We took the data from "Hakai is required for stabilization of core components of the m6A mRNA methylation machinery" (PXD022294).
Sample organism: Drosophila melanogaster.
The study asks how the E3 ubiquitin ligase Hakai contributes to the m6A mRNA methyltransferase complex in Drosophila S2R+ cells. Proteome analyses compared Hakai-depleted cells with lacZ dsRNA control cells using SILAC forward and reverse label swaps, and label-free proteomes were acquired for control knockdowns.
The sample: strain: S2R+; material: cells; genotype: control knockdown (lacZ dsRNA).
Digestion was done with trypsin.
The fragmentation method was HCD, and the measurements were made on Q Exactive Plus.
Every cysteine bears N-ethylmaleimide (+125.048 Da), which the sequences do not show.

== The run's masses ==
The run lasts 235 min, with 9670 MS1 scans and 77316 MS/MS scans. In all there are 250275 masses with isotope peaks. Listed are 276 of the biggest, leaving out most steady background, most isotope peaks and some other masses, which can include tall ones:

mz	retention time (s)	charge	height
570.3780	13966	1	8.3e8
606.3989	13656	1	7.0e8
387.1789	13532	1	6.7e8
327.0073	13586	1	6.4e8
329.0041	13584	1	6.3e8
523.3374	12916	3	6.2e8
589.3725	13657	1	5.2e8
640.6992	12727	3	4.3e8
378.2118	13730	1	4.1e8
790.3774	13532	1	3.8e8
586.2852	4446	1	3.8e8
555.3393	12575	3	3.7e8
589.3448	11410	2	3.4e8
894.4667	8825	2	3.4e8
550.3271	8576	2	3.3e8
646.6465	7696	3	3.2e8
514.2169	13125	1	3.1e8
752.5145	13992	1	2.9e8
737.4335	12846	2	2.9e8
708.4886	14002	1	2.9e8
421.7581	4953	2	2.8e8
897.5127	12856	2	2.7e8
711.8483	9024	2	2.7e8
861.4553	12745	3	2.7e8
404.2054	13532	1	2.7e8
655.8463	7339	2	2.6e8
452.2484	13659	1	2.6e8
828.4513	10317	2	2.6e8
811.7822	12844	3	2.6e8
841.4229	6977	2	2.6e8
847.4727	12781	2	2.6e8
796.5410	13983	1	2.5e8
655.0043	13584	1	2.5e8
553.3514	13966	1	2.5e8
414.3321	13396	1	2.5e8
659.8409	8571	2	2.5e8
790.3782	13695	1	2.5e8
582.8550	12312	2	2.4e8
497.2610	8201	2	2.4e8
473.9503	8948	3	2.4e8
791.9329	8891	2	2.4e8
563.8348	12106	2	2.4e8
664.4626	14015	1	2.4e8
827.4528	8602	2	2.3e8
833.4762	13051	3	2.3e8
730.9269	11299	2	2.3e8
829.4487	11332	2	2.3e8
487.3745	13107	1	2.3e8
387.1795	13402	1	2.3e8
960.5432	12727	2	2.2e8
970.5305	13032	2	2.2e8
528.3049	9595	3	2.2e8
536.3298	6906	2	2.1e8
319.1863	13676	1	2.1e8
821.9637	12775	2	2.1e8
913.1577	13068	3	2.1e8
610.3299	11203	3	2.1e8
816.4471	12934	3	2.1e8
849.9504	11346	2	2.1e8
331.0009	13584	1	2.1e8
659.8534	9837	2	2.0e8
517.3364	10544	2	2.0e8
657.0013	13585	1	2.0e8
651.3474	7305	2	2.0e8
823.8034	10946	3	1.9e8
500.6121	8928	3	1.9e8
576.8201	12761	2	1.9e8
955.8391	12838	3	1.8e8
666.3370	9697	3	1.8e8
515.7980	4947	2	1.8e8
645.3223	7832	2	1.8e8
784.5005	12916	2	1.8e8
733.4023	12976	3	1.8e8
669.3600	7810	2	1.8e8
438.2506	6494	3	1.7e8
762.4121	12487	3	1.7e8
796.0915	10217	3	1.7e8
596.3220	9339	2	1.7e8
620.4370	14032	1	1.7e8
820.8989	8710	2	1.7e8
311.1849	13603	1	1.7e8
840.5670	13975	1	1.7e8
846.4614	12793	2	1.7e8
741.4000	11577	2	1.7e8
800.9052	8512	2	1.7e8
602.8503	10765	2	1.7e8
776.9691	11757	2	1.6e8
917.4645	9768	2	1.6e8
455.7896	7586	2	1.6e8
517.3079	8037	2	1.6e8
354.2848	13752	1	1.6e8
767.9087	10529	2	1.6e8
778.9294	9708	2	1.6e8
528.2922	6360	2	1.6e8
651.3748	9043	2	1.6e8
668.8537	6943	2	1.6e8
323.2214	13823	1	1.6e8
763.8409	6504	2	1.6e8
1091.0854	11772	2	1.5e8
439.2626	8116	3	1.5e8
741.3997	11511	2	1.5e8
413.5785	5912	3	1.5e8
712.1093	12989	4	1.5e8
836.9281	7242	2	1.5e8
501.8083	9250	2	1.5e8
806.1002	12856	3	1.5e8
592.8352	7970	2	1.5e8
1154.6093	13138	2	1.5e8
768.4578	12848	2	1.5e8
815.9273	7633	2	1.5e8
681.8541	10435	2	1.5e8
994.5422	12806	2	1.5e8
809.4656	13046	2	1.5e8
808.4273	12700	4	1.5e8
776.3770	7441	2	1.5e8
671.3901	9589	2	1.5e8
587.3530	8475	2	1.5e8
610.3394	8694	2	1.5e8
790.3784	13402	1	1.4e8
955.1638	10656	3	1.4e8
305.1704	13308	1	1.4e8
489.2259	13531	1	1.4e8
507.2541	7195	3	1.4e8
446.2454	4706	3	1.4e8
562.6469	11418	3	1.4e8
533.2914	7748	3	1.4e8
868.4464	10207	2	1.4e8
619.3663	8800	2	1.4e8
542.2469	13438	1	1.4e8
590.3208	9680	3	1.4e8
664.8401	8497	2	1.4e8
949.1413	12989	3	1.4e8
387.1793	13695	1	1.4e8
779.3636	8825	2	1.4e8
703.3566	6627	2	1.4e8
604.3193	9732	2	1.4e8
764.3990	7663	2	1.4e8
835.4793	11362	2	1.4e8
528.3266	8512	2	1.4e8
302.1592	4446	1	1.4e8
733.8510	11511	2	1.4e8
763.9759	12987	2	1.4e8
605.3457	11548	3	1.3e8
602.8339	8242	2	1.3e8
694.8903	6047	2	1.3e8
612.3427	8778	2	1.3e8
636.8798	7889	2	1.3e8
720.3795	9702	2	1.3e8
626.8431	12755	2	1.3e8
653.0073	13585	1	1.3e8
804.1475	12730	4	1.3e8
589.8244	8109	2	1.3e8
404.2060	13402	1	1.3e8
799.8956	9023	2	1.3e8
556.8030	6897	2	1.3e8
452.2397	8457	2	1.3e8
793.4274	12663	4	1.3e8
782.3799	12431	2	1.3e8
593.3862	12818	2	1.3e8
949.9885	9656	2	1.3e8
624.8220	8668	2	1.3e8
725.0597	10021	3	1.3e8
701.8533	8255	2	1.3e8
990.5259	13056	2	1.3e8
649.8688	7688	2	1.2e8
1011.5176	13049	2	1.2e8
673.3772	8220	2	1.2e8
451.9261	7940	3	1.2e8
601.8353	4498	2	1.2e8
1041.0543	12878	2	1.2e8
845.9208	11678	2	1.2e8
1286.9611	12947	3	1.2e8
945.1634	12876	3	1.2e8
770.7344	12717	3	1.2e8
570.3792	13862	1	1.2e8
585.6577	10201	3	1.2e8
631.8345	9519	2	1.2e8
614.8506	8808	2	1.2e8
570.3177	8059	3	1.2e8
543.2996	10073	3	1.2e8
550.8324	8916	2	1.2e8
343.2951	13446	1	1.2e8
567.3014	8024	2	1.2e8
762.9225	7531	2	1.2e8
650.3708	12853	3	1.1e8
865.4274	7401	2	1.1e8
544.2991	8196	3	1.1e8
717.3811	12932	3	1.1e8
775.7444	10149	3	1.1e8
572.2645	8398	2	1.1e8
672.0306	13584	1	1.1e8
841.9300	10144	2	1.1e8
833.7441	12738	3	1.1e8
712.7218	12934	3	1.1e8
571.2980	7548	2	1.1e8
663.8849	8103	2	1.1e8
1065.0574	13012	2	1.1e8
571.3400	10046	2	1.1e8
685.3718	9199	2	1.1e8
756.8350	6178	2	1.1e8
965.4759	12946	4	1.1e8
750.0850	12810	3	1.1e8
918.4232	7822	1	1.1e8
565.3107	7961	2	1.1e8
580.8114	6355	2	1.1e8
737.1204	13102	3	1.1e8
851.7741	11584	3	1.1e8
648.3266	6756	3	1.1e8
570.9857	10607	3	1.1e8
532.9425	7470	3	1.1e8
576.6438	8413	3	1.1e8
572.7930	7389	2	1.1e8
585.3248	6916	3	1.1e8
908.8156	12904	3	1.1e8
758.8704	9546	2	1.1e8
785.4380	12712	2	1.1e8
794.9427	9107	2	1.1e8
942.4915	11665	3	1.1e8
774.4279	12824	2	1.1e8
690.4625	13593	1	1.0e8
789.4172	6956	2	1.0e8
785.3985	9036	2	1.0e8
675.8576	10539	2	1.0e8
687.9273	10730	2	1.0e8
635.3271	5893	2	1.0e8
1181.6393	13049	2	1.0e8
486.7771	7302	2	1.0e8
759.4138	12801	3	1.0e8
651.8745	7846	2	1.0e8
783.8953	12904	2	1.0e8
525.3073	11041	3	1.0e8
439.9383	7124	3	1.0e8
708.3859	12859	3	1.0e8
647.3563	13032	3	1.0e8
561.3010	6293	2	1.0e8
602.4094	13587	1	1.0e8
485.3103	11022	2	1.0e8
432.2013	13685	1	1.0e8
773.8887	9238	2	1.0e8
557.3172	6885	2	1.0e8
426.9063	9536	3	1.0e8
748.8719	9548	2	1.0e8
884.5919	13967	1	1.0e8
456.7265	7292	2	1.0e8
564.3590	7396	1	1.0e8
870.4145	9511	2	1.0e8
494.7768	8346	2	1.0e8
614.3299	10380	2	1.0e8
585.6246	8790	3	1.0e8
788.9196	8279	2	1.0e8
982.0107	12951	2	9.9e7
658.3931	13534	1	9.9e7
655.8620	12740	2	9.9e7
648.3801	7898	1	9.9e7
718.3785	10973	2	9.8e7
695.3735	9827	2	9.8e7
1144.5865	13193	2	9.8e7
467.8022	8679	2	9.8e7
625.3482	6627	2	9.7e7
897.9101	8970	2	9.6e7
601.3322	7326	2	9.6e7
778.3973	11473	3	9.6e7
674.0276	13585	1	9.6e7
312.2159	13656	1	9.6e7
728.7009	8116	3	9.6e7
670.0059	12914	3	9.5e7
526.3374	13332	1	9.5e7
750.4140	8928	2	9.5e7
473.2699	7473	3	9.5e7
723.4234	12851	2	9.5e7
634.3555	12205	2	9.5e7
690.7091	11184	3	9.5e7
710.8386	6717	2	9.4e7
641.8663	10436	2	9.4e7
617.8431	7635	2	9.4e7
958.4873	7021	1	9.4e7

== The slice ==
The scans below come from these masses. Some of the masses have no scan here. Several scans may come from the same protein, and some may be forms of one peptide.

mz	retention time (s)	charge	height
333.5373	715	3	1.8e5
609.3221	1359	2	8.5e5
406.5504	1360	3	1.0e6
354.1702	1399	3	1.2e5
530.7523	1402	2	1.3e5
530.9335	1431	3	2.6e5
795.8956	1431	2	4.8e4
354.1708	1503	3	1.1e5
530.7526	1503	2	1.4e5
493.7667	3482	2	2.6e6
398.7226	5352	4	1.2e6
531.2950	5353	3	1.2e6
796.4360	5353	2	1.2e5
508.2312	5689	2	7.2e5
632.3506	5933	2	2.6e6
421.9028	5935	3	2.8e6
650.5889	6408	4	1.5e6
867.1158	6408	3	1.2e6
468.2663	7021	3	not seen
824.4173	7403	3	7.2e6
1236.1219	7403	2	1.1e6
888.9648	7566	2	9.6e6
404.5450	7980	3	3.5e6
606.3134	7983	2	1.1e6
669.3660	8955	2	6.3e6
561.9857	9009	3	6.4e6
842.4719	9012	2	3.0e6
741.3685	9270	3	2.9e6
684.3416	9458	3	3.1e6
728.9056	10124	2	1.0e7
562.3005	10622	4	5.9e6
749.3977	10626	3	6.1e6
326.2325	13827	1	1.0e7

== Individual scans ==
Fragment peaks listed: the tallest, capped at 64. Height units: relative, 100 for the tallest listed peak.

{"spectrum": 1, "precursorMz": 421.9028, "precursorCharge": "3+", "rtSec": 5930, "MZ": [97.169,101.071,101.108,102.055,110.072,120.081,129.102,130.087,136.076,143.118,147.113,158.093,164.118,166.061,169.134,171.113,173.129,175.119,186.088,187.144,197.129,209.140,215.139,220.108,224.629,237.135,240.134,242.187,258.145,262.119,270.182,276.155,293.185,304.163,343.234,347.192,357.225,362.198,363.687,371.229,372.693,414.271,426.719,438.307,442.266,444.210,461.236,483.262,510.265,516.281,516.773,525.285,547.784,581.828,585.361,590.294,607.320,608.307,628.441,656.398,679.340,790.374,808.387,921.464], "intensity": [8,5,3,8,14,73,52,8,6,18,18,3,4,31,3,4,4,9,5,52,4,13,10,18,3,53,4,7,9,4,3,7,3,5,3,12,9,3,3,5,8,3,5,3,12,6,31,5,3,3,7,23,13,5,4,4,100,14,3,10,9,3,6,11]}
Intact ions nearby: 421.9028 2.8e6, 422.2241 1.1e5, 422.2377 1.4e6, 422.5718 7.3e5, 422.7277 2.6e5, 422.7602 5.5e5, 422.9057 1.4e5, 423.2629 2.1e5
Putative IDs: {"TIKLEAFNAEK": "99%"}
Labelled peaks: 101.108 is K immonium, 102.055 is E immonium, 120.081 is F immonium, 129.102 is y1-18, 130.087 is y1-17, 147.113 is y1, 158.093 is internal NA-28, 186.088 is internal NA, 187.144 is a2, 197.129 is b2-18, 215.139 is b2, 242.187 is internal IK, 258.145 is y2-18, 262.119 is internal FN, 276.155 is y2, 293.185 is b5^2, 343.234 is b3, 347.192 is y3, 371.229 is internal KLE, 438.307 is b4-18, 442.266 is internal KLEA, 444.210 is y4-17, 461.236 is y4, 516.281 is y9-18^2, 516.773 is y9-17^2, 525.285 is y9^2, 581.828 is y10^2, 585.361 is b5, 590.294 is y5-18, 608.307 is y5, 656.398 is b6, 679.340 is y6, 790.374 is y7-18, 808.387 is y7, 921.464 is y8

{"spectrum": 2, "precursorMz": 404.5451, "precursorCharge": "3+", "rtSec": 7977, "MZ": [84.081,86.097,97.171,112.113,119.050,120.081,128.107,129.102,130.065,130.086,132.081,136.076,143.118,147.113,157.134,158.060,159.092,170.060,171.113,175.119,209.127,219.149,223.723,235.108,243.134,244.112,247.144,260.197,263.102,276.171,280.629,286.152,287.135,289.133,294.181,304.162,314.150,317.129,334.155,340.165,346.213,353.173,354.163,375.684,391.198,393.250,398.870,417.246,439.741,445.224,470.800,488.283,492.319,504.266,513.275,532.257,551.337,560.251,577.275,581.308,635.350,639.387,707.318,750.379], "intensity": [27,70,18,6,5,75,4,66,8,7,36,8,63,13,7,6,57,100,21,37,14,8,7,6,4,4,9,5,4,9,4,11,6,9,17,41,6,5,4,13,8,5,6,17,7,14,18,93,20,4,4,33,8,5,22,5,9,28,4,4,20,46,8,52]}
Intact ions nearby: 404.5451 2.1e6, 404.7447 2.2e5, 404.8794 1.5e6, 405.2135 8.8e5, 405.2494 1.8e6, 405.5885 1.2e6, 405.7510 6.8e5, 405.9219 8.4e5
Putative IDs: {"WFKDFALER": "99%"}
Labelled peaks: 84.081 is K-17 immonium, 86.097 is L/I immonium, 120.081 is F immonium, 159.092 is W immonium, 175.119 is y1, 209.127 is y3^2, 235.108 is internal DF-28, 243.134 is internal LE, 263.102 is internal DF, 276.171 is internal FK, 280.629 is b4-17^2, 286.152 is y2-18, 287.135 is y2-17, 304.162 is y2, 334.155 is b2, 354.163 is b5-17^2, 391.198 is internal FKD, 398.870 is precursor-17^3, 417.246 is y3, 439.741 is y7^2, 445.224 is b3-17, 488.283 is y4, 504.266 is y8-18^2, 513.275 is y8^2, 560.251 is b4-17, 577.275 is b4, 635.350 is y5, 707.318 is b5-17, 750.379 is y6

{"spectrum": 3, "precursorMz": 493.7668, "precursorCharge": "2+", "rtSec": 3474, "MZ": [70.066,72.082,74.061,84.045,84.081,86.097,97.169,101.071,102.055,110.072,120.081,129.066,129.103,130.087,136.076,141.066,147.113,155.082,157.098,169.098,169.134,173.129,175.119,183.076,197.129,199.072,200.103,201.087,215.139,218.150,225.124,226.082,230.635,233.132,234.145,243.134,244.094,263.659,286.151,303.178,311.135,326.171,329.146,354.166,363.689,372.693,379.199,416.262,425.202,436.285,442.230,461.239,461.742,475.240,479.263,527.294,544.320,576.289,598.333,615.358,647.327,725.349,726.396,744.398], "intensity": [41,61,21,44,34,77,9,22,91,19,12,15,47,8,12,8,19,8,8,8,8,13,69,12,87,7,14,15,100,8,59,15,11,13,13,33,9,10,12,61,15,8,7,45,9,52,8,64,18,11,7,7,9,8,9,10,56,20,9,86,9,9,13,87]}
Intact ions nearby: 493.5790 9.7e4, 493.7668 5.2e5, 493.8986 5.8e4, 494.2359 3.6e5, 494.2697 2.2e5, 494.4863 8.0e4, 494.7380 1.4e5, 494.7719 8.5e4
Putative IDs: {"ELEAQIQR": "99%"}
Labelled peaks: 84.045 is E-18 immonium, 86.097 is L/I immonium, 101.071 is Q immonium, 102.055 is a1, 175.119 is y1, 183.076 is internal EA-18, 200.103 is internal AQ, 201.087 is internal EA, 215.139 is a2, 225.124 is b2-18, 243.134 is b2, 286.151 is y2-17, 303.178 is y2, 311.135 is internal EAQ-18, 329.146 is internal EAQ, 354.166 is b3-18, 416.262 is y3, 425.202 is b4-18, 442.230 is internal LEAQ, 527.294 is y4-17, 544.320 is y4, 598.333 is y5-17, 615.358 is y5, 726.396 is y6-18, 744.398 is y6

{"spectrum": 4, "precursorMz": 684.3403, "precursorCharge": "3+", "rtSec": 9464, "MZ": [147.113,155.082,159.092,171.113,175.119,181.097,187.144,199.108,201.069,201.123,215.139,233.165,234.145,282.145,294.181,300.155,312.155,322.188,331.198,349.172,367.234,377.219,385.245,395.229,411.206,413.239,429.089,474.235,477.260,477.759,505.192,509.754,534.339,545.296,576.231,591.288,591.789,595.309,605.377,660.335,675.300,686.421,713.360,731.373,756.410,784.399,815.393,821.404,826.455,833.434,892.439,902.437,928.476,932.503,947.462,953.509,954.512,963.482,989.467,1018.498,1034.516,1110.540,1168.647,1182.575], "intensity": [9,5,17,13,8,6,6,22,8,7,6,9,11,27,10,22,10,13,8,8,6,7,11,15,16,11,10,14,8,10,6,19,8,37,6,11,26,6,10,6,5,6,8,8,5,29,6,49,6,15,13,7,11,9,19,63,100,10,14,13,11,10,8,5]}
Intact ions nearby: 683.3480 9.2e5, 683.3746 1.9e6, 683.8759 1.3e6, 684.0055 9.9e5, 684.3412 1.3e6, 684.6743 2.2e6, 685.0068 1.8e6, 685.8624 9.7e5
Putative IDs: {"IAHIVACVESGNWPVDSK at M+1": "99%"}
Labelled peaks: 147.113 is y1, 159.092 is W immonium, 234.145 is y2, 312.155 is internal PVD, 322.188 is b3, 349.172 is y3, 534.339 is b5, 545.296 is y5, 605.377 is b6, 713.360 is y6-18, 731.373 is y6, 833.434 is b7, 902.437 is y8, 932.503 is b8, 989.467 is y9

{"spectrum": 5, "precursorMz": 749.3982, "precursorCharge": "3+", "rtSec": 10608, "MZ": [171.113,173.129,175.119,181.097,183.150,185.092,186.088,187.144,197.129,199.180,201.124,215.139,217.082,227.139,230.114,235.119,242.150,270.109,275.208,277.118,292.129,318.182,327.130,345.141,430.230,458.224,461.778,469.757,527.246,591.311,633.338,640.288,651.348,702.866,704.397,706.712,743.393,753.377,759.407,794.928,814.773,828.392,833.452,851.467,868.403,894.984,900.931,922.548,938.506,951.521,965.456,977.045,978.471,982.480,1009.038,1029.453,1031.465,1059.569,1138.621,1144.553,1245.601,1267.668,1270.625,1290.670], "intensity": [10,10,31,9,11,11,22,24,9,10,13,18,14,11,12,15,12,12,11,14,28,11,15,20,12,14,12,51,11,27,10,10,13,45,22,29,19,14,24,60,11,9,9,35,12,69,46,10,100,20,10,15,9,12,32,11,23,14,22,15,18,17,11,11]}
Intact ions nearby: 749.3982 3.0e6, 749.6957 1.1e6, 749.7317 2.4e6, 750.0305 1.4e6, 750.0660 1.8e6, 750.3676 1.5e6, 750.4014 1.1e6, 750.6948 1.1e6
Putative IDs: {"GATDLSIALHESIPHLSSLER": "99%"}
Labelled peaks: 173.129 is internal LS-28, 175.119 is y1, 201.124 is internal LS, 217.082 is internal TD, 230.114 is b3, 235.119 is internal PH, 327.130 is b4-18, 345.141 is b4, 430.230 is a5, 458.224 is b5, 469.757 is y8^2, 527.246 is b6-18, 591.311 is y5, 702.866 is y12^2, 704.397 is y6, 706.712 is y19^3, 743.393 is precursor-18^3, 759.407 is y13^2, 794.928 is y14^2, 851.467 is y15^2, 894.984 is y16^2, 938.506 is y8, 951.521 is y17^2, 1009.038 is y18^2, 1059.569 is y19^2, 1138.621 is y10, 1267.668 is y11, 1290.670 is b13-18

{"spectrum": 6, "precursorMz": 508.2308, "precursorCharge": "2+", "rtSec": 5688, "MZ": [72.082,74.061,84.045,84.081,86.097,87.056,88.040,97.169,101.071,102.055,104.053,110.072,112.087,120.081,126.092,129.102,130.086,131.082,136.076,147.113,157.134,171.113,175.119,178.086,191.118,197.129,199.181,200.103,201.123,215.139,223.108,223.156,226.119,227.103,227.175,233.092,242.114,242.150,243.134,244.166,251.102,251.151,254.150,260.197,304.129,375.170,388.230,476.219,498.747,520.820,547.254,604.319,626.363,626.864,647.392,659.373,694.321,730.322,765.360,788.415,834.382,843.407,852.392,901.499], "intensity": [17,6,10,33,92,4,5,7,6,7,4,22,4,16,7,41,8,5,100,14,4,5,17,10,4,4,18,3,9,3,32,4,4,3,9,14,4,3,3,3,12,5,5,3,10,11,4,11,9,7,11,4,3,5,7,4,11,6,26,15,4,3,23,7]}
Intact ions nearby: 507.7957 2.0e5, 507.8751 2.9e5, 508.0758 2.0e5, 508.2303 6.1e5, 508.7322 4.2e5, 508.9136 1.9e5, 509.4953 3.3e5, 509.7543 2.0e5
Putative IDs: {"YSAFATCK": "99%"}
Labelled peaks: 74.061 is T immonium, 84.081 is K-17 immonium, 120.081 is F immonium, 129.102 is y1-18, 130.086 is y1-17, 136.076 is Y immonium, 147.113 is y1, 223.108 is a2, 233.092 is b2-18, 251.102 is b2, 304.129 is b3-18, 375.170 is y2, 476.219 is y3, 547.254 is y4, 694.321 is y5, 765.360 is y6, 834.382 is y7-18, 852.392 is y7

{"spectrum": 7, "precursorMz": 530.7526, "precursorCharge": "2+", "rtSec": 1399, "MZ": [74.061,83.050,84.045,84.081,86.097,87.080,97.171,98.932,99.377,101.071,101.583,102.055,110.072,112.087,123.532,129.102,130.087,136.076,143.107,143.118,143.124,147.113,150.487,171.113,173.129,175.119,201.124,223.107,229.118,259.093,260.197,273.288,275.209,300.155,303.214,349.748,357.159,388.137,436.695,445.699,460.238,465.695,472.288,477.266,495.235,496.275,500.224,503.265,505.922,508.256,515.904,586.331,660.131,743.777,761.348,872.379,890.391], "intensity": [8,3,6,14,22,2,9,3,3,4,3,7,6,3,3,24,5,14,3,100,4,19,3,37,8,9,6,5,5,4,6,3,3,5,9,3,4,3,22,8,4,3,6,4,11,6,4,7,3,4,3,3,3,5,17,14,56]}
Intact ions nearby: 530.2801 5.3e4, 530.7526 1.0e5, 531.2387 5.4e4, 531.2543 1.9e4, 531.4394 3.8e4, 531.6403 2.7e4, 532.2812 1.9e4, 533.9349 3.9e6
Putative IDs: {"AVEEECKK": "90%"}
Labelled peaks: 84.045 is E-18 immonium, 84.081 is K-17 immonium, 102.055 is E immonium, 129.102 is y1-18, 130.087 is y1-17, 143.118 is a2, 147.113 is y1, 171.113 is b2, 201.124 is internal VE-28, 229.118 is internal VE, 259.093 is internal EE, 275.209 is y2, 300.155 is b3, 357.159 is internal CK, 388.137 is internal EEE, 436.695 is y6-18^2, 445.699 is y6^2, 495.235 is y7^2, 503.265 is y3, 761.348 is y5, 872.379 is y6-18, 890.391 is y6

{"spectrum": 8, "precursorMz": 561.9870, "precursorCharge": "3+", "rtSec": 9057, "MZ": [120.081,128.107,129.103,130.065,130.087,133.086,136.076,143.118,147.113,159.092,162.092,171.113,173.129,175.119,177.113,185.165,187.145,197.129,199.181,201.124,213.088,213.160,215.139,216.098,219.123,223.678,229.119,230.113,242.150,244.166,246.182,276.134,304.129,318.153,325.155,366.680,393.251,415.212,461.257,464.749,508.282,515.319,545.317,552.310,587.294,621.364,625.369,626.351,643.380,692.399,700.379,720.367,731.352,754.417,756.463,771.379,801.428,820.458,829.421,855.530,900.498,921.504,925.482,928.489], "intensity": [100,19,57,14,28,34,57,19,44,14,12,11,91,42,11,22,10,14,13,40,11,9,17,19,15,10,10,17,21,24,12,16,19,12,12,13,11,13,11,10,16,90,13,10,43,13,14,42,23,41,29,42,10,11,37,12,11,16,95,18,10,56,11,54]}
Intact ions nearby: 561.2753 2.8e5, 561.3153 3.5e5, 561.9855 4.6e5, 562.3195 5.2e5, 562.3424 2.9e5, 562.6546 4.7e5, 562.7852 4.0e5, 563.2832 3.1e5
Putative IDs: {"ARFPDLEVIQPATVK": "99%"}
Labelled peaks: 120.081 is F immonium, 129.103 is y1-18, 130.087 is y1-17, 147.113 is y1, 185.165 is internal VI-28, 201.124 is y4-17^2, 213.088 is internal PD, 213.160 is internal VI, 229.119 is internal DL, 242.150 is internal IQ, 246.182 is y2, 415.212 is b7^2, 464.749 is b8^2, 515.319 is y5, 587.294 is b5, 625.369 is y6-18, 626.351 is y6-17, 643.380 is y6, 700.379 is b6, 756.463 is y7, 801.428 is a7, 829.421 is b7, 855.530 is y8, 900.498 is a8, 928.489 is b8
Probable second peptide in the scan: SITQALDFVK (2+), giving 393.251 is y3, 621.364 is y5, 692.399 is y6, 820.458 is y7, 921.504 is y8

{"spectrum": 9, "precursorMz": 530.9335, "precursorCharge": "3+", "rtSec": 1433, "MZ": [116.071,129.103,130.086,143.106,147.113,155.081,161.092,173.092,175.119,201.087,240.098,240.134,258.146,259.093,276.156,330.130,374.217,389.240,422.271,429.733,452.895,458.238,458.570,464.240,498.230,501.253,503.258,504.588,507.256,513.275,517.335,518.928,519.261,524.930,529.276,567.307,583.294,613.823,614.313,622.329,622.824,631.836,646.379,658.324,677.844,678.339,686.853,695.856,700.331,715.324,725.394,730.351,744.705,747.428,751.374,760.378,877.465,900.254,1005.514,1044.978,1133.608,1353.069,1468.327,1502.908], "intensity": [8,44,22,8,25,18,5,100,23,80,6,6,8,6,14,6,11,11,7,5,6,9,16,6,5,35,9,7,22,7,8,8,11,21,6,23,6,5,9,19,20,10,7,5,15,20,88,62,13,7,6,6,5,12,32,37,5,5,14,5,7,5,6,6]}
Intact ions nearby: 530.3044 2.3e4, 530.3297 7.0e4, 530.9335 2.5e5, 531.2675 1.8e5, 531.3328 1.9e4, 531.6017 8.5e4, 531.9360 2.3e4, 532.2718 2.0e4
Putative IDs: {"AEEQKEETEKLEK": "99%"}
Labelled peaks: 129.103 is y1-18, 130.086 is y1-17, 147.113 is y1, 173.092 is a2, 201.087 is b2, 258.146 is y2-18, 259.093 is internal EE, 276.156 is y2, 330.130 is b3, 374.217 is y6^2, 389.240 is y3, 429.733 is y7-18^2, 464.240 is y11^3, 503.258 is y8^2, 507.256 is y12^3, 517.335 is y4, 524.930 is precursor-18^3, 567.307 is y9^2, 622.329 is y10-18^2, 622.824 is y10-17^2, 646.379 is y5, 658.324 is b11^2, 686.853 is y11-18^2, 695.856 is y11^2, 715.324 is b6, 747.428 is y6, 751.374 is y12-18^2, 760.378 is y12^2, 1005.514 is y8, 1133.608 is y9

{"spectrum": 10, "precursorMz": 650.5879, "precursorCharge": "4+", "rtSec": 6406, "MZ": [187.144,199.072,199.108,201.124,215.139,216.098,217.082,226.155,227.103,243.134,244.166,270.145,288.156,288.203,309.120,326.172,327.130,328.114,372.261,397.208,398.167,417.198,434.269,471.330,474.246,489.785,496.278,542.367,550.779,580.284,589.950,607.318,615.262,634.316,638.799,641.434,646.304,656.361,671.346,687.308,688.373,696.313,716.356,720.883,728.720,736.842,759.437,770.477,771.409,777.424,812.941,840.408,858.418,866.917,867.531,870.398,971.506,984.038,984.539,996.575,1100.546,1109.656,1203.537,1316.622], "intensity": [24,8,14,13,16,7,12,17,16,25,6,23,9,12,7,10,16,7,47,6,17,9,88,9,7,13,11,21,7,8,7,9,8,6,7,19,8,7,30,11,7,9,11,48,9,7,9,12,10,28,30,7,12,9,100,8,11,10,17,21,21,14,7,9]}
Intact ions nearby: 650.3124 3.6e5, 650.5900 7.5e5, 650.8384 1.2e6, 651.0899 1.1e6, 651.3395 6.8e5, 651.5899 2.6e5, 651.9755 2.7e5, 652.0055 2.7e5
Putative IDs: {"SSIESEPSEKSETVLEPEVAVPKK": "99%"}
Labelled peaks: 199.072 is internal ES-18, 199.108 is internal EP-28, 201.124 is internal SI, 215.139 is internal IE-28, 217.082 is internal ES, 226.155 is internal PK, 227.103 is internal EP, 243.134 is internal IE, 270.145 is b3-18, 288.156 is b3, 326.172 is internal PEV, 372.261 is y3, 397.208 is internal PEVA, 417.198 is b4, 434.269 is y8^2, 471.330 is y4, 489.785 is y9-18^2, 496.278 is internal PEVAV, 542.367 is y5, 615.262 is b6-18, 641.434 is y6, 656.361 is y18^3, 687.308 is b13-18^2, 696.313 is b13^2, 736.842 is b14-18^2, 770.477 is y7, 866.917 is b16^2, 867.531 is y8, 984.038 is y18^2, 984.539 is y18^2+i, 996.575 is y9, 1109.656 is y10

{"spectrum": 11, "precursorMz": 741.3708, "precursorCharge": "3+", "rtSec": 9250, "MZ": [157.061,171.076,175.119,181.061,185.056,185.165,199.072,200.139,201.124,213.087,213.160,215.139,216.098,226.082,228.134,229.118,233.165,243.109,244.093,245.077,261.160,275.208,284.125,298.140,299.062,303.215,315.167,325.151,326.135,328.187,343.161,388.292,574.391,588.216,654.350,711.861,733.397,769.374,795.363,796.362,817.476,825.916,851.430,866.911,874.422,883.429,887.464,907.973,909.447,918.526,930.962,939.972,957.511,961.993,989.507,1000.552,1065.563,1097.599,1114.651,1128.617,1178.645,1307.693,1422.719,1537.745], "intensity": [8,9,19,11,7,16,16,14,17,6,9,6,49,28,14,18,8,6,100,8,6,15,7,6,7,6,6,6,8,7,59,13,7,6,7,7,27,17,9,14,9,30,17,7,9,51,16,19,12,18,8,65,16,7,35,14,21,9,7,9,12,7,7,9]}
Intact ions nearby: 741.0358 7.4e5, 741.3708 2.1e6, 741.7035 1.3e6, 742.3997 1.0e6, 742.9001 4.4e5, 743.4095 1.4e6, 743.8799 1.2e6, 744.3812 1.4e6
Putative IDs: {"NEVIDLDDELM(ox)TNESVIKK at M+1": "99%"}
Labelled peaks: 185.165 is internal VI-28, 201.124 is internal EV-28, 213.160 is internal VI, 216.098 is a2, 226.082 is b2-18, 229.118 is internal EV, 244.093 is b2, 245.077 is internal DE, 275.208 is y2, 315.167 is a3, 325.151 is b3-18, 326.135 is b3-17, 328.187 is internal VID, 343.161 is b3, 388.292 is y3, 574.391 is y5, 654.350 is y11^2, 711.861 is y12^2, 769.374 is y13^2, 817.476 is y7, 825.916 is y14^2, 851.430 is y15-64^2, 874.422 is y15-18^2, 883.429 is y15^2, 907.973 is y16-64^2, 918.526 is y8, 930.962 is y16-18^2, 939.972 is y16^2, 957.511 is y17-64^2, 989.507 is y17^2, 1065.563 is y9, 1114.651 is y10-64, 1178.645 is y10, 1307.693 is y11, 1422.719 is y12, 1537.745 is y13

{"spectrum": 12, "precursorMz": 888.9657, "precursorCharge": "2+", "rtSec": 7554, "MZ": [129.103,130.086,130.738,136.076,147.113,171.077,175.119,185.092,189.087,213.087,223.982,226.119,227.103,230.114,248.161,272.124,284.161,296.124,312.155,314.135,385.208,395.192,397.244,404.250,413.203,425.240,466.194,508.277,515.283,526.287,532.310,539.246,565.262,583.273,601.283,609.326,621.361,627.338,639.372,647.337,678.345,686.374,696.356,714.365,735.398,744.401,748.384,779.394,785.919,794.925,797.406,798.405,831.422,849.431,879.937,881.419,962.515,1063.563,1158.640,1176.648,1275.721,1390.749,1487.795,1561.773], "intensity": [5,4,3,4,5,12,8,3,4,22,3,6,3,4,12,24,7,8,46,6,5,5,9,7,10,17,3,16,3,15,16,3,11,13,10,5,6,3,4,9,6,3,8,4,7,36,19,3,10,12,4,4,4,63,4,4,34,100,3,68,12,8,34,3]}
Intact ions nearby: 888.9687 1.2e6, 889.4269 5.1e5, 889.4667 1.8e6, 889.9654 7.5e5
Putative IDs: {"STTPDVITITTDQGVTK": "99%"}
Labelled peaks: 129.103 is y1-18, 130.086 is y1-17, 147.113 is y1, 171.077 is b2-18, 185.092 is internal PD-28, 189.087 is b2, 213.087 is internal PD, 248.161 is y2, 272.124 is b3-18, 296.124 is internal TPD-18, 312.155 is internal PDV, 314.135 is internal TPD, 404.250 is y4, 413.203 is internal TPDV, 425.240 is internal PDVI, 515.283 is y5-17, 526.287 is internal PDVIT, 532.310 is y5, 583.273 is b6-18, 601.283 is b6, 639.372 is internal PDVITI, 647.337 is y6, 686.374 is a7, 696.356 is b7-18, 714.365 is b7, 735.398 is y14-18^2, 744.401 is y14^2, 748.384 is y7, 785.919 is y15-18^2, 794.925 is y15^2, 797.406 is b8-18, 831.422 is y8-18, 849.431 is y8, 962.515 is y9, 1063.563 is y10, 1158.640 is y11-18, 1176.648 is y11, 1275.721 is y12, 1390.749 is y13, 1487.795 is y14

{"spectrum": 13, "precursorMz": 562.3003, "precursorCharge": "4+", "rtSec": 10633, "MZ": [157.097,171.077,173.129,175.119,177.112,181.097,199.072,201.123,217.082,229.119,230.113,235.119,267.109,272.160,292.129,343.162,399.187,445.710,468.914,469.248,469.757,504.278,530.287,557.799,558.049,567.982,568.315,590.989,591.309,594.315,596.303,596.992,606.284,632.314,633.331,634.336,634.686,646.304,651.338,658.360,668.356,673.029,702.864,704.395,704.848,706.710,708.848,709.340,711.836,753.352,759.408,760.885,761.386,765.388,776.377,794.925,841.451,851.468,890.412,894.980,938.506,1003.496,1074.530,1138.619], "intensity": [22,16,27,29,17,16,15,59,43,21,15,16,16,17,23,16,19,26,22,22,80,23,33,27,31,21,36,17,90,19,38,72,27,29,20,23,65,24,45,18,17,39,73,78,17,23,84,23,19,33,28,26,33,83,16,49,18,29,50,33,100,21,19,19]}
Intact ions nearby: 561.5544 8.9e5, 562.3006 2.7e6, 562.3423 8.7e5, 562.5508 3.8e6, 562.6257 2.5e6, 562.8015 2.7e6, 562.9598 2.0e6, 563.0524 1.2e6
The same neutral mass as scan 5, at another charge and at about the same time. Recurring here: scan 5's y8^2, y10, y12^2, y13^2, y14^2, y15^2, y16^2 and y19^3.
Putative IDs: {"GATDLSIALHESIPHLSSLER": "99%"}
Labelled peaks: 173.129 is internal LS-28, 175.119 is y1, 199.072 is internal TD-18, 201.123 is internal LS, 217.082 is internal TD, 229.119 is internal DL, 230.113 is b3, 235.119 is internal PH, 267.109 is internal HE, 272.160 is internal SIA, 468.914 is y12^3, 469.248 is y12^3+i, 469.757 is y8^2, 504.278 is y4, 530.287 is y14^3, 557.799 is precursor-18^4, 558.049 is precursor-17^4, 567.982 is y15^3, 568.315 is y15^3+i, 591.309 is y5, 596.992 is y16^3, 634.336 is y11^2, 634.686 is y17^3, 673.029 is y18^3, 702.864 is y12^2, 704.395 is y6, 706.710 is y19^3, 759.408 is y13^2, 794.925 is y14^2, 841.451 is y7, 851.468 is y15^2, 894.980 is y16^2, 938.506 is y8, 1138.619 is y10

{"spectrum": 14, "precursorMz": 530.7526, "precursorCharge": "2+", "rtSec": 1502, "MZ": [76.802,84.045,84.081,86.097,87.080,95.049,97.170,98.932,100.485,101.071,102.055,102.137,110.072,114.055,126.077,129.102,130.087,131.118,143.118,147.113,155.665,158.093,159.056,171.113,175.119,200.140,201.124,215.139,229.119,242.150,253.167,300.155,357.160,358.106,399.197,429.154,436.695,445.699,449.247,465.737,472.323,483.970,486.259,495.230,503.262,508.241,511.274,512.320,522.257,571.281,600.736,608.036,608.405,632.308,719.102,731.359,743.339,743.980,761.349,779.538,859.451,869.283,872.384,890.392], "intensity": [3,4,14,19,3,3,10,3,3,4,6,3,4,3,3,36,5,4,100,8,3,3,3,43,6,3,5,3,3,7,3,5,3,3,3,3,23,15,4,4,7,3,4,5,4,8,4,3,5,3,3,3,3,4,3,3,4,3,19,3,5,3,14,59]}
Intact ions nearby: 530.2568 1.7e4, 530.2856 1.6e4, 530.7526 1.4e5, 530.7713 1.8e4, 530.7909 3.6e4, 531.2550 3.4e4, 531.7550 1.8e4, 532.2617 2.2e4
The same precursor as scan 7, but 2 min later. Recurring here: that scan's b2, b3, y1, y3, y5, y6, y6^2 and y7^2.
Putative IDs: {"AVEEECKK": "95%"}
Labelled peaks: 84.045 is E-18 immonium, 84.081 is K-17 immonium, 102.055 is E immonium, 129.102 is y1-18, 130.087 is y1-17, 143.118 is a2, 147.113 is y1, 171.113 is b2, 201.124 is internal VE-28, 229.119 is internal VE, 300.155 is b3, 357.160 is internal CK, 358.106 is internal EC, 436.695 is y6-18^2, 445.699 is y6^2, 495.230 is y7^2, 503.262 is y3, 632.308 is y4, 743.339 is y5-18, 761.349 is y5, 872.384 is y6-18, 890.392 is y6

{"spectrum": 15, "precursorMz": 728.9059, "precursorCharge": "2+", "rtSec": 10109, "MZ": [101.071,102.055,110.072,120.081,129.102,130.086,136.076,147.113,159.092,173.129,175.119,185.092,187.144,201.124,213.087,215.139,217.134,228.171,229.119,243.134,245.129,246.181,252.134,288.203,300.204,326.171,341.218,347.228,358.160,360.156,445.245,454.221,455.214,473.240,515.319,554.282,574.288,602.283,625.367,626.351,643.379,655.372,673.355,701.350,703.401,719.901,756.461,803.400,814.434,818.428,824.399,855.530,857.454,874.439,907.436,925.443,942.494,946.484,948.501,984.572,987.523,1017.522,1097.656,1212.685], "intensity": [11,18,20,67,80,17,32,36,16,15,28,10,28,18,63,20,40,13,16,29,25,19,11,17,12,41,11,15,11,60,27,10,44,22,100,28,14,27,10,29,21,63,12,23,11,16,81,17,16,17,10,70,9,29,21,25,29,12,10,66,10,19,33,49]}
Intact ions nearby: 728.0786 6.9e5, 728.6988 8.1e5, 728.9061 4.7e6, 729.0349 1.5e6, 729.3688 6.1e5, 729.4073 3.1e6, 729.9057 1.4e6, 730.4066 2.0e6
Relative to scan 8, this peptide measures about 227.14 Da lighter. Recurring here: scan 8's y1, y2, y5, y6, y7 and y8. Moved by the same mass: that scan's b5 to 360.156 (b3 here), b6 to 473.240 (b4 here), b7 to 602.283 (b5 here), b8 to 701.350 (b6 here).
Putative IDs: {"FPDLEVIQPATVK": "99%"}
Labelled peaks: 101.071 is Q immonium, 102.055 is E immonium, 120.081 is F immonium, 129.102 is y1-18, 130.086 is y1-17, 147.113 is y1, 173.129 is internal TV-28, 185.092 is internal PD-28, 201.124 is internal TV, 213.087 is internal PD, 215.139 is internal LE-28, 217.134 is a2, 228.171 is y2-18, 229.119 is internal DL, 243.134 is internal LE, 245.129 is b2, 246.181 is y2, 326.171 is internal PDL, 341.218 is internal VIQ, 347.228 is y3, 358.160 is internal DLE, 360.156 is b3, 445.245 is a4, 455.214 is internal PDLE, 473.240 is b4, 515.319 is y5, 554.282 is internal PDLEV, 574.288 is a5, 602.283 is b5, 625.367 is y6-18, 626.351 is y6-17, 643.379 is y6, 655.372 is y12^2, 673.355 is a6, 701.350 is b6, 719.901 is precursor-18^2, 756.461 is y7, 814.434 is b7, 855.530 is y8, 942.494 is b8, 984.572 is y9, 1097.656 is y10, 1212.685 is y11

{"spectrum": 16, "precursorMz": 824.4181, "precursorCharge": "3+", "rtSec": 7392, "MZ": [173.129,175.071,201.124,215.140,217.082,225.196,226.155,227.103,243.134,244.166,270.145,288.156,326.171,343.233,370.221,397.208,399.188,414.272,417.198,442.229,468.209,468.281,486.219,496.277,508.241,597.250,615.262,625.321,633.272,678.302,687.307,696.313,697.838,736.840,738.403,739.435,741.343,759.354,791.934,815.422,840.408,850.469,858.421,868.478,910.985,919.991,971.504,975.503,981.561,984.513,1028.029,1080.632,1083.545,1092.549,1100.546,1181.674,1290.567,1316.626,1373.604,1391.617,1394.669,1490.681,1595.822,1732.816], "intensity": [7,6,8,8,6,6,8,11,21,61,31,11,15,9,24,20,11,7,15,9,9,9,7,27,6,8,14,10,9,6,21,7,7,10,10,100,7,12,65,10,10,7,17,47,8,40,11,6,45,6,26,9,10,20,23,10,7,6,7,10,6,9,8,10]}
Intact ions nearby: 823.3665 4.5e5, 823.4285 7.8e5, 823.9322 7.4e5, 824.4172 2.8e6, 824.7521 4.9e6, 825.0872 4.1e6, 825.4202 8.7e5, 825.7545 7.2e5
Against scan 10, the neutral mass is about 128.09 Da lighter. Shared peaks include that scan's b3, b4 and b13^2. Shifted by that mass, divided by the ion's charge: that scan's y3 to 244.166 (y2 here), y4 to 343.233 (y3 here), y5 to 414.272 (y4 here), y8 to 739.435 (y7 here), y8^2 to 370.221 (y7^2 here).
Putative IDs: {"SSIESEPSEKSETVLEPEVAVPK": "99%"}
Labelled peaks: 173.129 is internal SI-28, 175.071 is b2, 201.124 is internal SI, 215.140 is internal IE-28, 217.082 is internal ES, 226.155 is y2-18, 227.103 is internal EP, 243.134 is internal IE, 244.166 is y2, 270.145 is b3-18, 288.156 is b3, 326.171 is internal PEV, 343.233 is y3, 370.221 is y7^2, 397.208 is internal PEVA, 399.188 is b4-18, 414.272 is y4, 417.198 is b4, 442.229 is internal PSEK, 486.219 is b5-18, 496.277 is internal PEVAV, 615.262 is b6-18, 633.272 is b6, 687.307 is b13-18^2, 696.313 is b13^2, 736.840 is b14-18^2, 739.435 is y7, 850.469 is y8-18, 868.478 is y8, 910.985 is y17-18^2, 919.991 is y17^2, 975.503 is y18-18^2, 981.561 is y9, 984.513 is y18^2, 1028.029 is y19^2, 1080.632 is y10, 1083.545 is y20-18^2, 1092.549 is y20^2, 1181.674 is y11, 1290.567 is b12, 1373.604 is b13-18, 1391.617 is b13, 1490.681 is b14, 1732.816 is b16

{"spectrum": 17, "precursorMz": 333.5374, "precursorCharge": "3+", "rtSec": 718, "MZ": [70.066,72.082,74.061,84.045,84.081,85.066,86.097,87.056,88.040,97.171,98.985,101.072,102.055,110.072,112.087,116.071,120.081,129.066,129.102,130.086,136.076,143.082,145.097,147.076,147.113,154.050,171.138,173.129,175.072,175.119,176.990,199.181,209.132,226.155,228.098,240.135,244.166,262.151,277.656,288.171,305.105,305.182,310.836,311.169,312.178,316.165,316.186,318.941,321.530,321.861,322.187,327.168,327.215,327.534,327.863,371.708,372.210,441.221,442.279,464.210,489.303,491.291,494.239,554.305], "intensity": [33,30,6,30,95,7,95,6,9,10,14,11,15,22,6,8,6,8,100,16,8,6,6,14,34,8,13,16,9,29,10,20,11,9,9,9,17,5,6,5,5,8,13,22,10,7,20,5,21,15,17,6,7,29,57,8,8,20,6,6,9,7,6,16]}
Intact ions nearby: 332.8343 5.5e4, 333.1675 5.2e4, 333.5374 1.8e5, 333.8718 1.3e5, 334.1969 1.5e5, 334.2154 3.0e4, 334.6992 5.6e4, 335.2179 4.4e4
Putative IDs: no confident match

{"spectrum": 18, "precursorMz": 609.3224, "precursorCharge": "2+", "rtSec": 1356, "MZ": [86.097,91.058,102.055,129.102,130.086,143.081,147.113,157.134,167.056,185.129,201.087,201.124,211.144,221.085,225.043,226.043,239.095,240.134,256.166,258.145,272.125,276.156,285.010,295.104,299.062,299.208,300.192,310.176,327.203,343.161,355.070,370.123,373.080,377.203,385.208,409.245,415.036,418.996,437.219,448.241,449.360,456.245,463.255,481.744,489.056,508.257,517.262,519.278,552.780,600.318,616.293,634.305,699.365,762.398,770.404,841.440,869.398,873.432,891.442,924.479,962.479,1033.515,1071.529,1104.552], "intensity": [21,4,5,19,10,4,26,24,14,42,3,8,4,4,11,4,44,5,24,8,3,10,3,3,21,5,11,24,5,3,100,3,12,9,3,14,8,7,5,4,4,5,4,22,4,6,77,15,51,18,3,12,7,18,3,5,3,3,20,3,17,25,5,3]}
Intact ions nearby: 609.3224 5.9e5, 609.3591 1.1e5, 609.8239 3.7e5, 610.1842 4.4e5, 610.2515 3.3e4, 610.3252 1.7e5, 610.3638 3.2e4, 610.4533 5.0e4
Putative IDs: {"LAAAEKDAATEK": "99%"}
Labelled peaks: 86.097 is L/I immonium, 102.055 is E immonium, 129.102 is y1-18, 130.086 is y1-17, 143.081 is internal AA, 147.113 is y1, 157.134 is a2, 185.129 is b2, 201.087 is internal AE, 256.166 is b3, 258.145 is y2-18, 272.125 is internal AAE, 276.156 is y2, 299.208 is a4, 327.203 is b4, 343.161 is internal AAAE, 377.203 is y3, 437.219 is y8-18^2, 448.241 is y4, 456.245 is b5, 481.744 is y9^2, 508.257 is y10-18^2, 517.262 is y10^2, 519.278 is y5, 552.780 is y11^2, 600.318 is precursor-18^2, 616.293 is y6-18, 634.305 is y6, 699.365 is b7, 762.398 is y7, 770.404 is b8, 841.440 is b9, 873.432 is y8-18, 891.442 is y8, 924.479 is b10-18, 962.479 is y9, 1033.515 is y10, 1071.529 is b11, 1104.552 is y11

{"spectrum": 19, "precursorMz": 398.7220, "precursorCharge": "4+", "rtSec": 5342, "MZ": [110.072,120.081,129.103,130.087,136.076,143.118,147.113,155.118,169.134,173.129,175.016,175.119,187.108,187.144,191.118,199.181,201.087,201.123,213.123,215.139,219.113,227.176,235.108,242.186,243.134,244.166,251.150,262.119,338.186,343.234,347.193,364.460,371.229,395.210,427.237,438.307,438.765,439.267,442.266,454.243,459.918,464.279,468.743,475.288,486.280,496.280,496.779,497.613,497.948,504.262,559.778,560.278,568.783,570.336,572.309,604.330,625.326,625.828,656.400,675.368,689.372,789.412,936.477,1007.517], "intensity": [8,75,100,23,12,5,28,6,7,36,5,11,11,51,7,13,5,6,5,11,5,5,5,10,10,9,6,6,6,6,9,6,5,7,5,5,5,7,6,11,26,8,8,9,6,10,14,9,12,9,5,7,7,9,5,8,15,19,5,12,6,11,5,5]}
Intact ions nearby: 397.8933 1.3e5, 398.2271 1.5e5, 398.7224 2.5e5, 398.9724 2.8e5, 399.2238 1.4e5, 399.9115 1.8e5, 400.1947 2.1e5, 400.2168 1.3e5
Compared with scan 1, this peptide measures about 328.17 Da heavier. The peaks in common include that scan's b2, b3, b6, y1 and y3. Shifted by that mass, divided by the ion's charge: scan 1's y2 to 604.330 (y5 here), y4 to 789.412 (y7 here), y5 to 936.477 (y8 here), y6 to 1007.517 (y9 here), y9^2 to 689.372 (y12^2 here).
Putative IDs: {"TIKLEAFNAEKAEK": "99%"}
Labelled peaks: 120.081 is F immonium, 129.103 is y1-18, 130.087 is y1-17, 147.113 is y1, 187.144 is a2, 191.118 is internal AF-28, 201.087 is internal EA, 215.139 is b2, 219.113 is internal AF, 242.186 is internal IK, 243.134 is internal LE, 262.119 is internal FN, 338.186 is y6^2, 343.234 is b3, 347.193 is y3, 371.229 is internal KLE, 395.210 is y7^2, 438.307 is b4-18, 442.266 is internal KLEA, 459.918 is y12^3, 468.743 is y8^2, 475.288 is y4, 497.613 is y13^3, 497.948 is y13^3+i, 504.262 is y9^2, 559.778 is y10-18^2, 568.783 is y10^2, 604.330 is y5, 625.326 is y11^2, 625.828 is y11^2+i, 656.400 is b6, 675.368 is y6, 689.372 is y12^2, 789.412 is y7, 936.477 is y8, 1007.517 is y9

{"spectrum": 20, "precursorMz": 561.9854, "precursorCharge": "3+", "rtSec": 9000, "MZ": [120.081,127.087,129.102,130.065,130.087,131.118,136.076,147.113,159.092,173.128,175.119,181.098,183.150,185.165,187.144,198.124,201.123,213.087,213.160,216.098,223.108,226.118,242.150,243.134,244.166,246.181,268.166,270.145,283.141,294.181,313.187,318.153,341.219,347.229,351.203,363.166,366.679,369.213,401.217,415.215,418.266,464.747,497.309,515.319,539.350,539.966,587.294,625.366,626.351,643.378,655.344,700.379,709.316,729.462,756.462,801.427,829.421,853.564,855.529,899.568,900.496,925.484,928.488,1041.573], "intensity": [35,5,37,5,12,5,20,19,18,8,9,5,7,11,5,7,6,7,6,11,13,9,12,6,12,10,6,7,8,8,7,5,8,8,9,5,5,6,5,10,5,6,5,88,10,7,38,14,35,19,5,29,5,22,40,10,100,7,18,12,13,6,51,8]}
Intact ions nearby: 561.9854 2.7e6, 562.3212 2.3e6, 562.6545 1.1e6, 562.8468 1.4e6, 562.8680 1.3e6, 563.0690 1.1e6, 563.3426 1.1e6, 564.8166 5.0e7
Same precursor as scan 8. Shared peaks include that scan's b8, b8^2, y1, y2, y5, y6, y7 and y8.
Putative IDs: {"ARFPDLEVIQPATVK": "99%"}
Labelled peaks: 120.081 is F immonium, 129.102 is y1-18, 130.087 is y1-17, 147.113 is y1, 185.165 is internal VI-28, 198.124 is internal QP-28, 201.123 is y4-17^2, 213.087 is internal PD, 213.160 is internal VI, 226.118 is internal QP, 242.150 is internal IQ, 243.134 is internal LE, 246.181 is y2, 270.145 is internal PAT, 313.187 is y6-18^2, 341.219 is internal VIQ, 347.229 is y3, 369.213 is internal PATV, 415.215 is b7^2, 418.266 is y4, 464.747 is b8^2, 497.309 is y5-18, 515.319 is y5, 587.294 is b5, 625.366 is y6-18, 626.351 is y6-17, 643.378 is y6, 700.379 is b6, 756.462 is y7, 801.427 is a7, 829.421 is b7, 855.529 is y8, 900.496 is a8, 928.488 is b8, 1041.573 is b9

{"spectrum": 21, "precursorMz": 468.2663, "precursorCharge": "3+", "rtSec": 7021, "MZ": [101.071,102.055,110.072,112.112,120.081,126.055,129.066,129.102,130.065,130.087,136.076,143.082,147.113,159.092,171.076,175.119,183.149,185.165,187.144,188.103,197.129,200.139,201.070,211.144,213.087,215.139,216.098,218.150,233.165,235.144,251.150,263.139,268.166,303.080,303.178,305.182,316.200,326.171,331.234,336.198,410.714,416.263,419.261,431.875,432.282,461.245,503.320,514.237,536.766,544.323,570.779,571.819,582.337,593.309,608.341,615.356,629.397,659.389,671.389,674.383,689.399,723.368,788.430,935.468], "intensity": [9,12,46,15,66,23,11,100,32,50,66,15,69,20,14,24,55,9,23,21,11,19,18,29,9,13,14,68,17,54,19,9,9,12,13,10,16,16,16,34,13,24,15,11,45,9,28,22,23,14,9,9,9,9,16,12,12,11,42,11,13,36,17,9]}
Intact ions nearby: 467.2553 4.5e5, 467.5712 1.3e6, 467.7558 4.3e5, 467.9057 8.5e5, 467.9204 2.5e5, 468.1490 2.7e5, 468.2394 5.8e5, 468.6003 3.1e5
Compared with scan 3, the neutral mass is about 416.26 Da heavier. Shared peaks include scan 3's y1, y2, y3, y4 and y5. Shifted by that mass: that scan's b2 to 659.389 (b5 here).
Putative IDs: {"FIRELEAQIQR": "90%"}
Labelled peaks: 101.071 is Q immonium, 102.055 is E immonium, 120.081 is F immonium, 175.119 is y1, 233.165 is a2, 303.178 is y2, 416.263 is y3, 544.323 is y4, 571.819 is y9^2, 615.356 is y5, 659.389 is b5, 788.430 is b6

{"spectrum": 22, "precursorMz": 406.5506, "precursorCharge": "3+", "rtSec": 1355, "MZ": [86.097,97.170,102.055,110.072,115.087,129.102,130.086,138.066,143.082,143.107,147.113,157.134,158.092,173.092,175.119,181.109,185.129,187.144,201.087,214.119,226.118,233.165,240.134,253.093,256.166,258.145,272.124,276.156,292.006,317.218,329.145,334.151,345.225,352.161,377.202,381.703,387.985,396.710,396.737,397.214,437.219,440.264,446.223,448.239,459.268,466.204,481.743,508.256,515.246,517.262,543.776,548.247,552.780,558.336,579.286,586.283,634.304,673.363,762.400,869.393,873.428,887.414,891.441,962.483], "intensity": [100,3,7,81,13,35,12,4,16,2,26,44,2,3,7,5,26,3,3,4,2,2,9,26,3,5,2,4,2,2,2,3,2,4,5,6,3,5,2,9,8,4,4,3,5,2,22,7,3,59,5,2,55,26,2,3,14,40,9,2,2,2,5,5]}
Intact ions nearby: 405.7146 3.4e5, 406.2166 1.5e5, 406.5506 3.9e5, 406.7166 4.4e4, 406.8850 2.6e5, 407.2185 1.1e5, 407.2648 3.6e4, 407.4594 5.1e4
Same neutral mass as scan 18, in a different charge state and at about the same time. The peaks in common include scan 18's y4, y6, y7, y8, y9, y9^2, y10^2 and y11^2.
Putative IDs: {"LAAAEKDAATEK": "99%"}
Labelled peaks: 86.097 is L/I immonium, 102.055 is E immonium, 115.087 is internal AA-28, 129.102 is y1-18, 130.086 is y1-17, 143.082 is internal AA, 147.113 is y1, 157.134 is a2, 173.092 is internal AT, 185.129 is b2, 201.087 is internal AE, 214.119 is internal AAA, 256.166 is b3, 258.145 is y2-18, 272.124 is internal AAE, 276.156 is y2, 377.202 is y3, 381.703 is y7^2, 437.219 is y8-18^2, 446.223 is y8^2, 448.239 is y4, 481.743 is y9^2, 508.256 is y10-18^2, 517.262 is y10^2, 543.776 is y11-18^2, 552.780 is y11^2, 634.304 is y6, 762.400 is y7, 873.428 is y8-18, 891.441 is y8, 962.483 is y9

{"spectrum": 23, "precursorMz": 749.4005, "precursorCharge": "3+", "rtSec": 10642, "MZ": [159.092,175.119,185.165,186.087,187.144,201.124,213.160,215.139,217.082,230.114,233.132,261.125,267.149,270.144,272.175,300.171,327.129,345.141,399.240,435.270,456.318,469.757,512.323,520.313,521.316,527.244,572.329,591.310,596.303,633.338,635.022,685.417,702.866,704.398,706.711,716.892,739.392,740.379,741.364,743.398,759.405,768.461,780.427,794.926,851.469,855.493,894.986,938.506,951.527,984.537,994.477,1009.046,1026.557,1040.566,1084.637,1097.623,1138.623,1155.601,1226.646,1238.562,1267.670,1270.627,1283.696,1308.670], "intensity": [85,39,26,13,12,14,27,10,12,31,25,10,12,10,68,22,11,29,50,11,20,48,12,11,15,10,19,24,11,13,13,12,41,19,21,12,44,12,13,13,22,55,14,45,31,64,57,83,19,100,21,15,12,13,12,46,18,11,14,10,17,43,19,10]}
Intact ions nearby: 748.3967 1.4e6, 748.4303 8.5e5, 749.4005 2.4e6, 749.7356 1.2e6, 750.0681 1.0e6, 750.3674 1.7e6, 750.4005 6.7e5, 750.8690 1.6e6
The same precursor as scan 5. Shared peaks include scan 5's y12^2, y13^2, y14^2, y15^2, y16^2, y17^2, y18^2 and y19^3.
Putative IDs: {"GATDLSIALHESIPHLSSLER": "99%"}
Labelled peaks: 175.119 is y1, 230.114 is b3, 327.129 is b4-18, 345.141 is b4, 399.240 is y3-18, 435.270 is internal IALH, 469.757 is y8^2, 527.244 is b6-18, 591.310 is y5, 702.866 is y12^2, 704.398 is y6, 706.711 is y19^3, 743.398 is precursor-18^3, 759.405 is y13^2, 794.926 is y14^2, 851.469 is y15^2, 894.986 is y16^2, 938.506 is y8, 951.527 is y17^2, 1009.046 is y18^2, 1138.623 is y10, 1267.670 is y11, 1308.670 is b13

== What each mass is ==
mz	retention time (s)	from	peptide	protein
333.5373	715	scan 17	unknown	-
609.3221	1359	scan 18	LAAAEKDAATEK	kis
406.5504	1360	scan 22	LAAAEKDAATEK	kis
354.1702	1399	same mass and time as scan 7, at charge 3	AVEEECKK	kis
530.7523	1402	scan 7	AVEEECKK	kis
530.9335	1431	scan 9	AEEQKEETEKLEK	kis
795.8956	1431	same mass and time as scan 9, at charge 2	AEEQKEETEKLEK	kis
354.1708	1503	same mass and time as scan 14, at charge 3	AVEEECKK	kis
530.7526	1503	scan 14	AVEEECKK	kis
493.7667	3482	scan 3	ELEAQIQR	kis
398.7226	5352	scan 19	TIKLEAFNAEKAEK	kis
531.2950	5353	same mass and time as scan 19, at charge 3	TIKLEAFNAEKAEK	kis
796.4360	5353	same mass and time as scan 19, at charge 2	TIKLEAFNAEKAEK	kis
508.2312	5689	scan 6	YSAFATCK	kis
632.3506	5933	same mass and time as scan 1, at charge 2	TIKLEAFNAEK	kis
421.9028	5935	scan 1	TIKLEAFNAEK	kis
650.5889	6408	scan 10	SSIESEPSEKSETVLEPEVAVPKK	kis
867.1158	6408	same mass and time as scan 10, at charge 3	SSIESEPSEKSETVLEPEVAVPKK	kis
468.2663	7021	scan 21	FIRELEAQIQR	kis
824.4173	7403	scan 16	SSIESEPSEKSETVLEPEVAVPK	kis
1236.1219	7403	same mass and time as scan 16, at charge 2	SSIESEPSEKSETVLEPEVAVPK	kis
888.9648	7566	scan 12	STTPDVITITTDQGVTK	kis
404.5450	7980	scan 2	WFKDFALER	kis
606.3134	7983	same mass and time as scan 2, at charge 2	WFKDFALER	kis
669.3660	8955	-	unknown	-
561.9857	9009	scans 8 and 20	ARFPDLEVIQPATVK	kis
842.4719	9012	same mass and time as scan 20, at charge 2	ARFPDLEVIQPATVK	kis
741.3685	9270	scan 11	NEVIDLDDELM(ox)TNESVIKK at M+1	kis
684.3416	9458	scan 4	IAHIVACVESGNWPVDSK at M+1	kis
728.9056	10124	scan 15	FPDLEVIQPATVK	kis
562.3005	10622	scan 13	GATDLSIALHESIPHLSSLER	kis
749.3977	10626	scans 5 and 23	GATDLSIALHESIPHLSSLER	kis
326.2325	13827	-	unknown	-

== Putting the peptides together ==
- Scans 1, 2, 3, 4, 5, 6, 7, 8, 9, 10, 11, 12, 13, 14, 15, 16, 18, 19, 20, 21, 22 and 23: 17 peptides of Kismet, isoform C (kis, B7Z002). These scans cover residues 3610-3646, 3663-3681, 3856-3892, 3921-3928, 3935-3949, 3965-3973, 3975-4021 and 4023-4039 of its 5517 residues.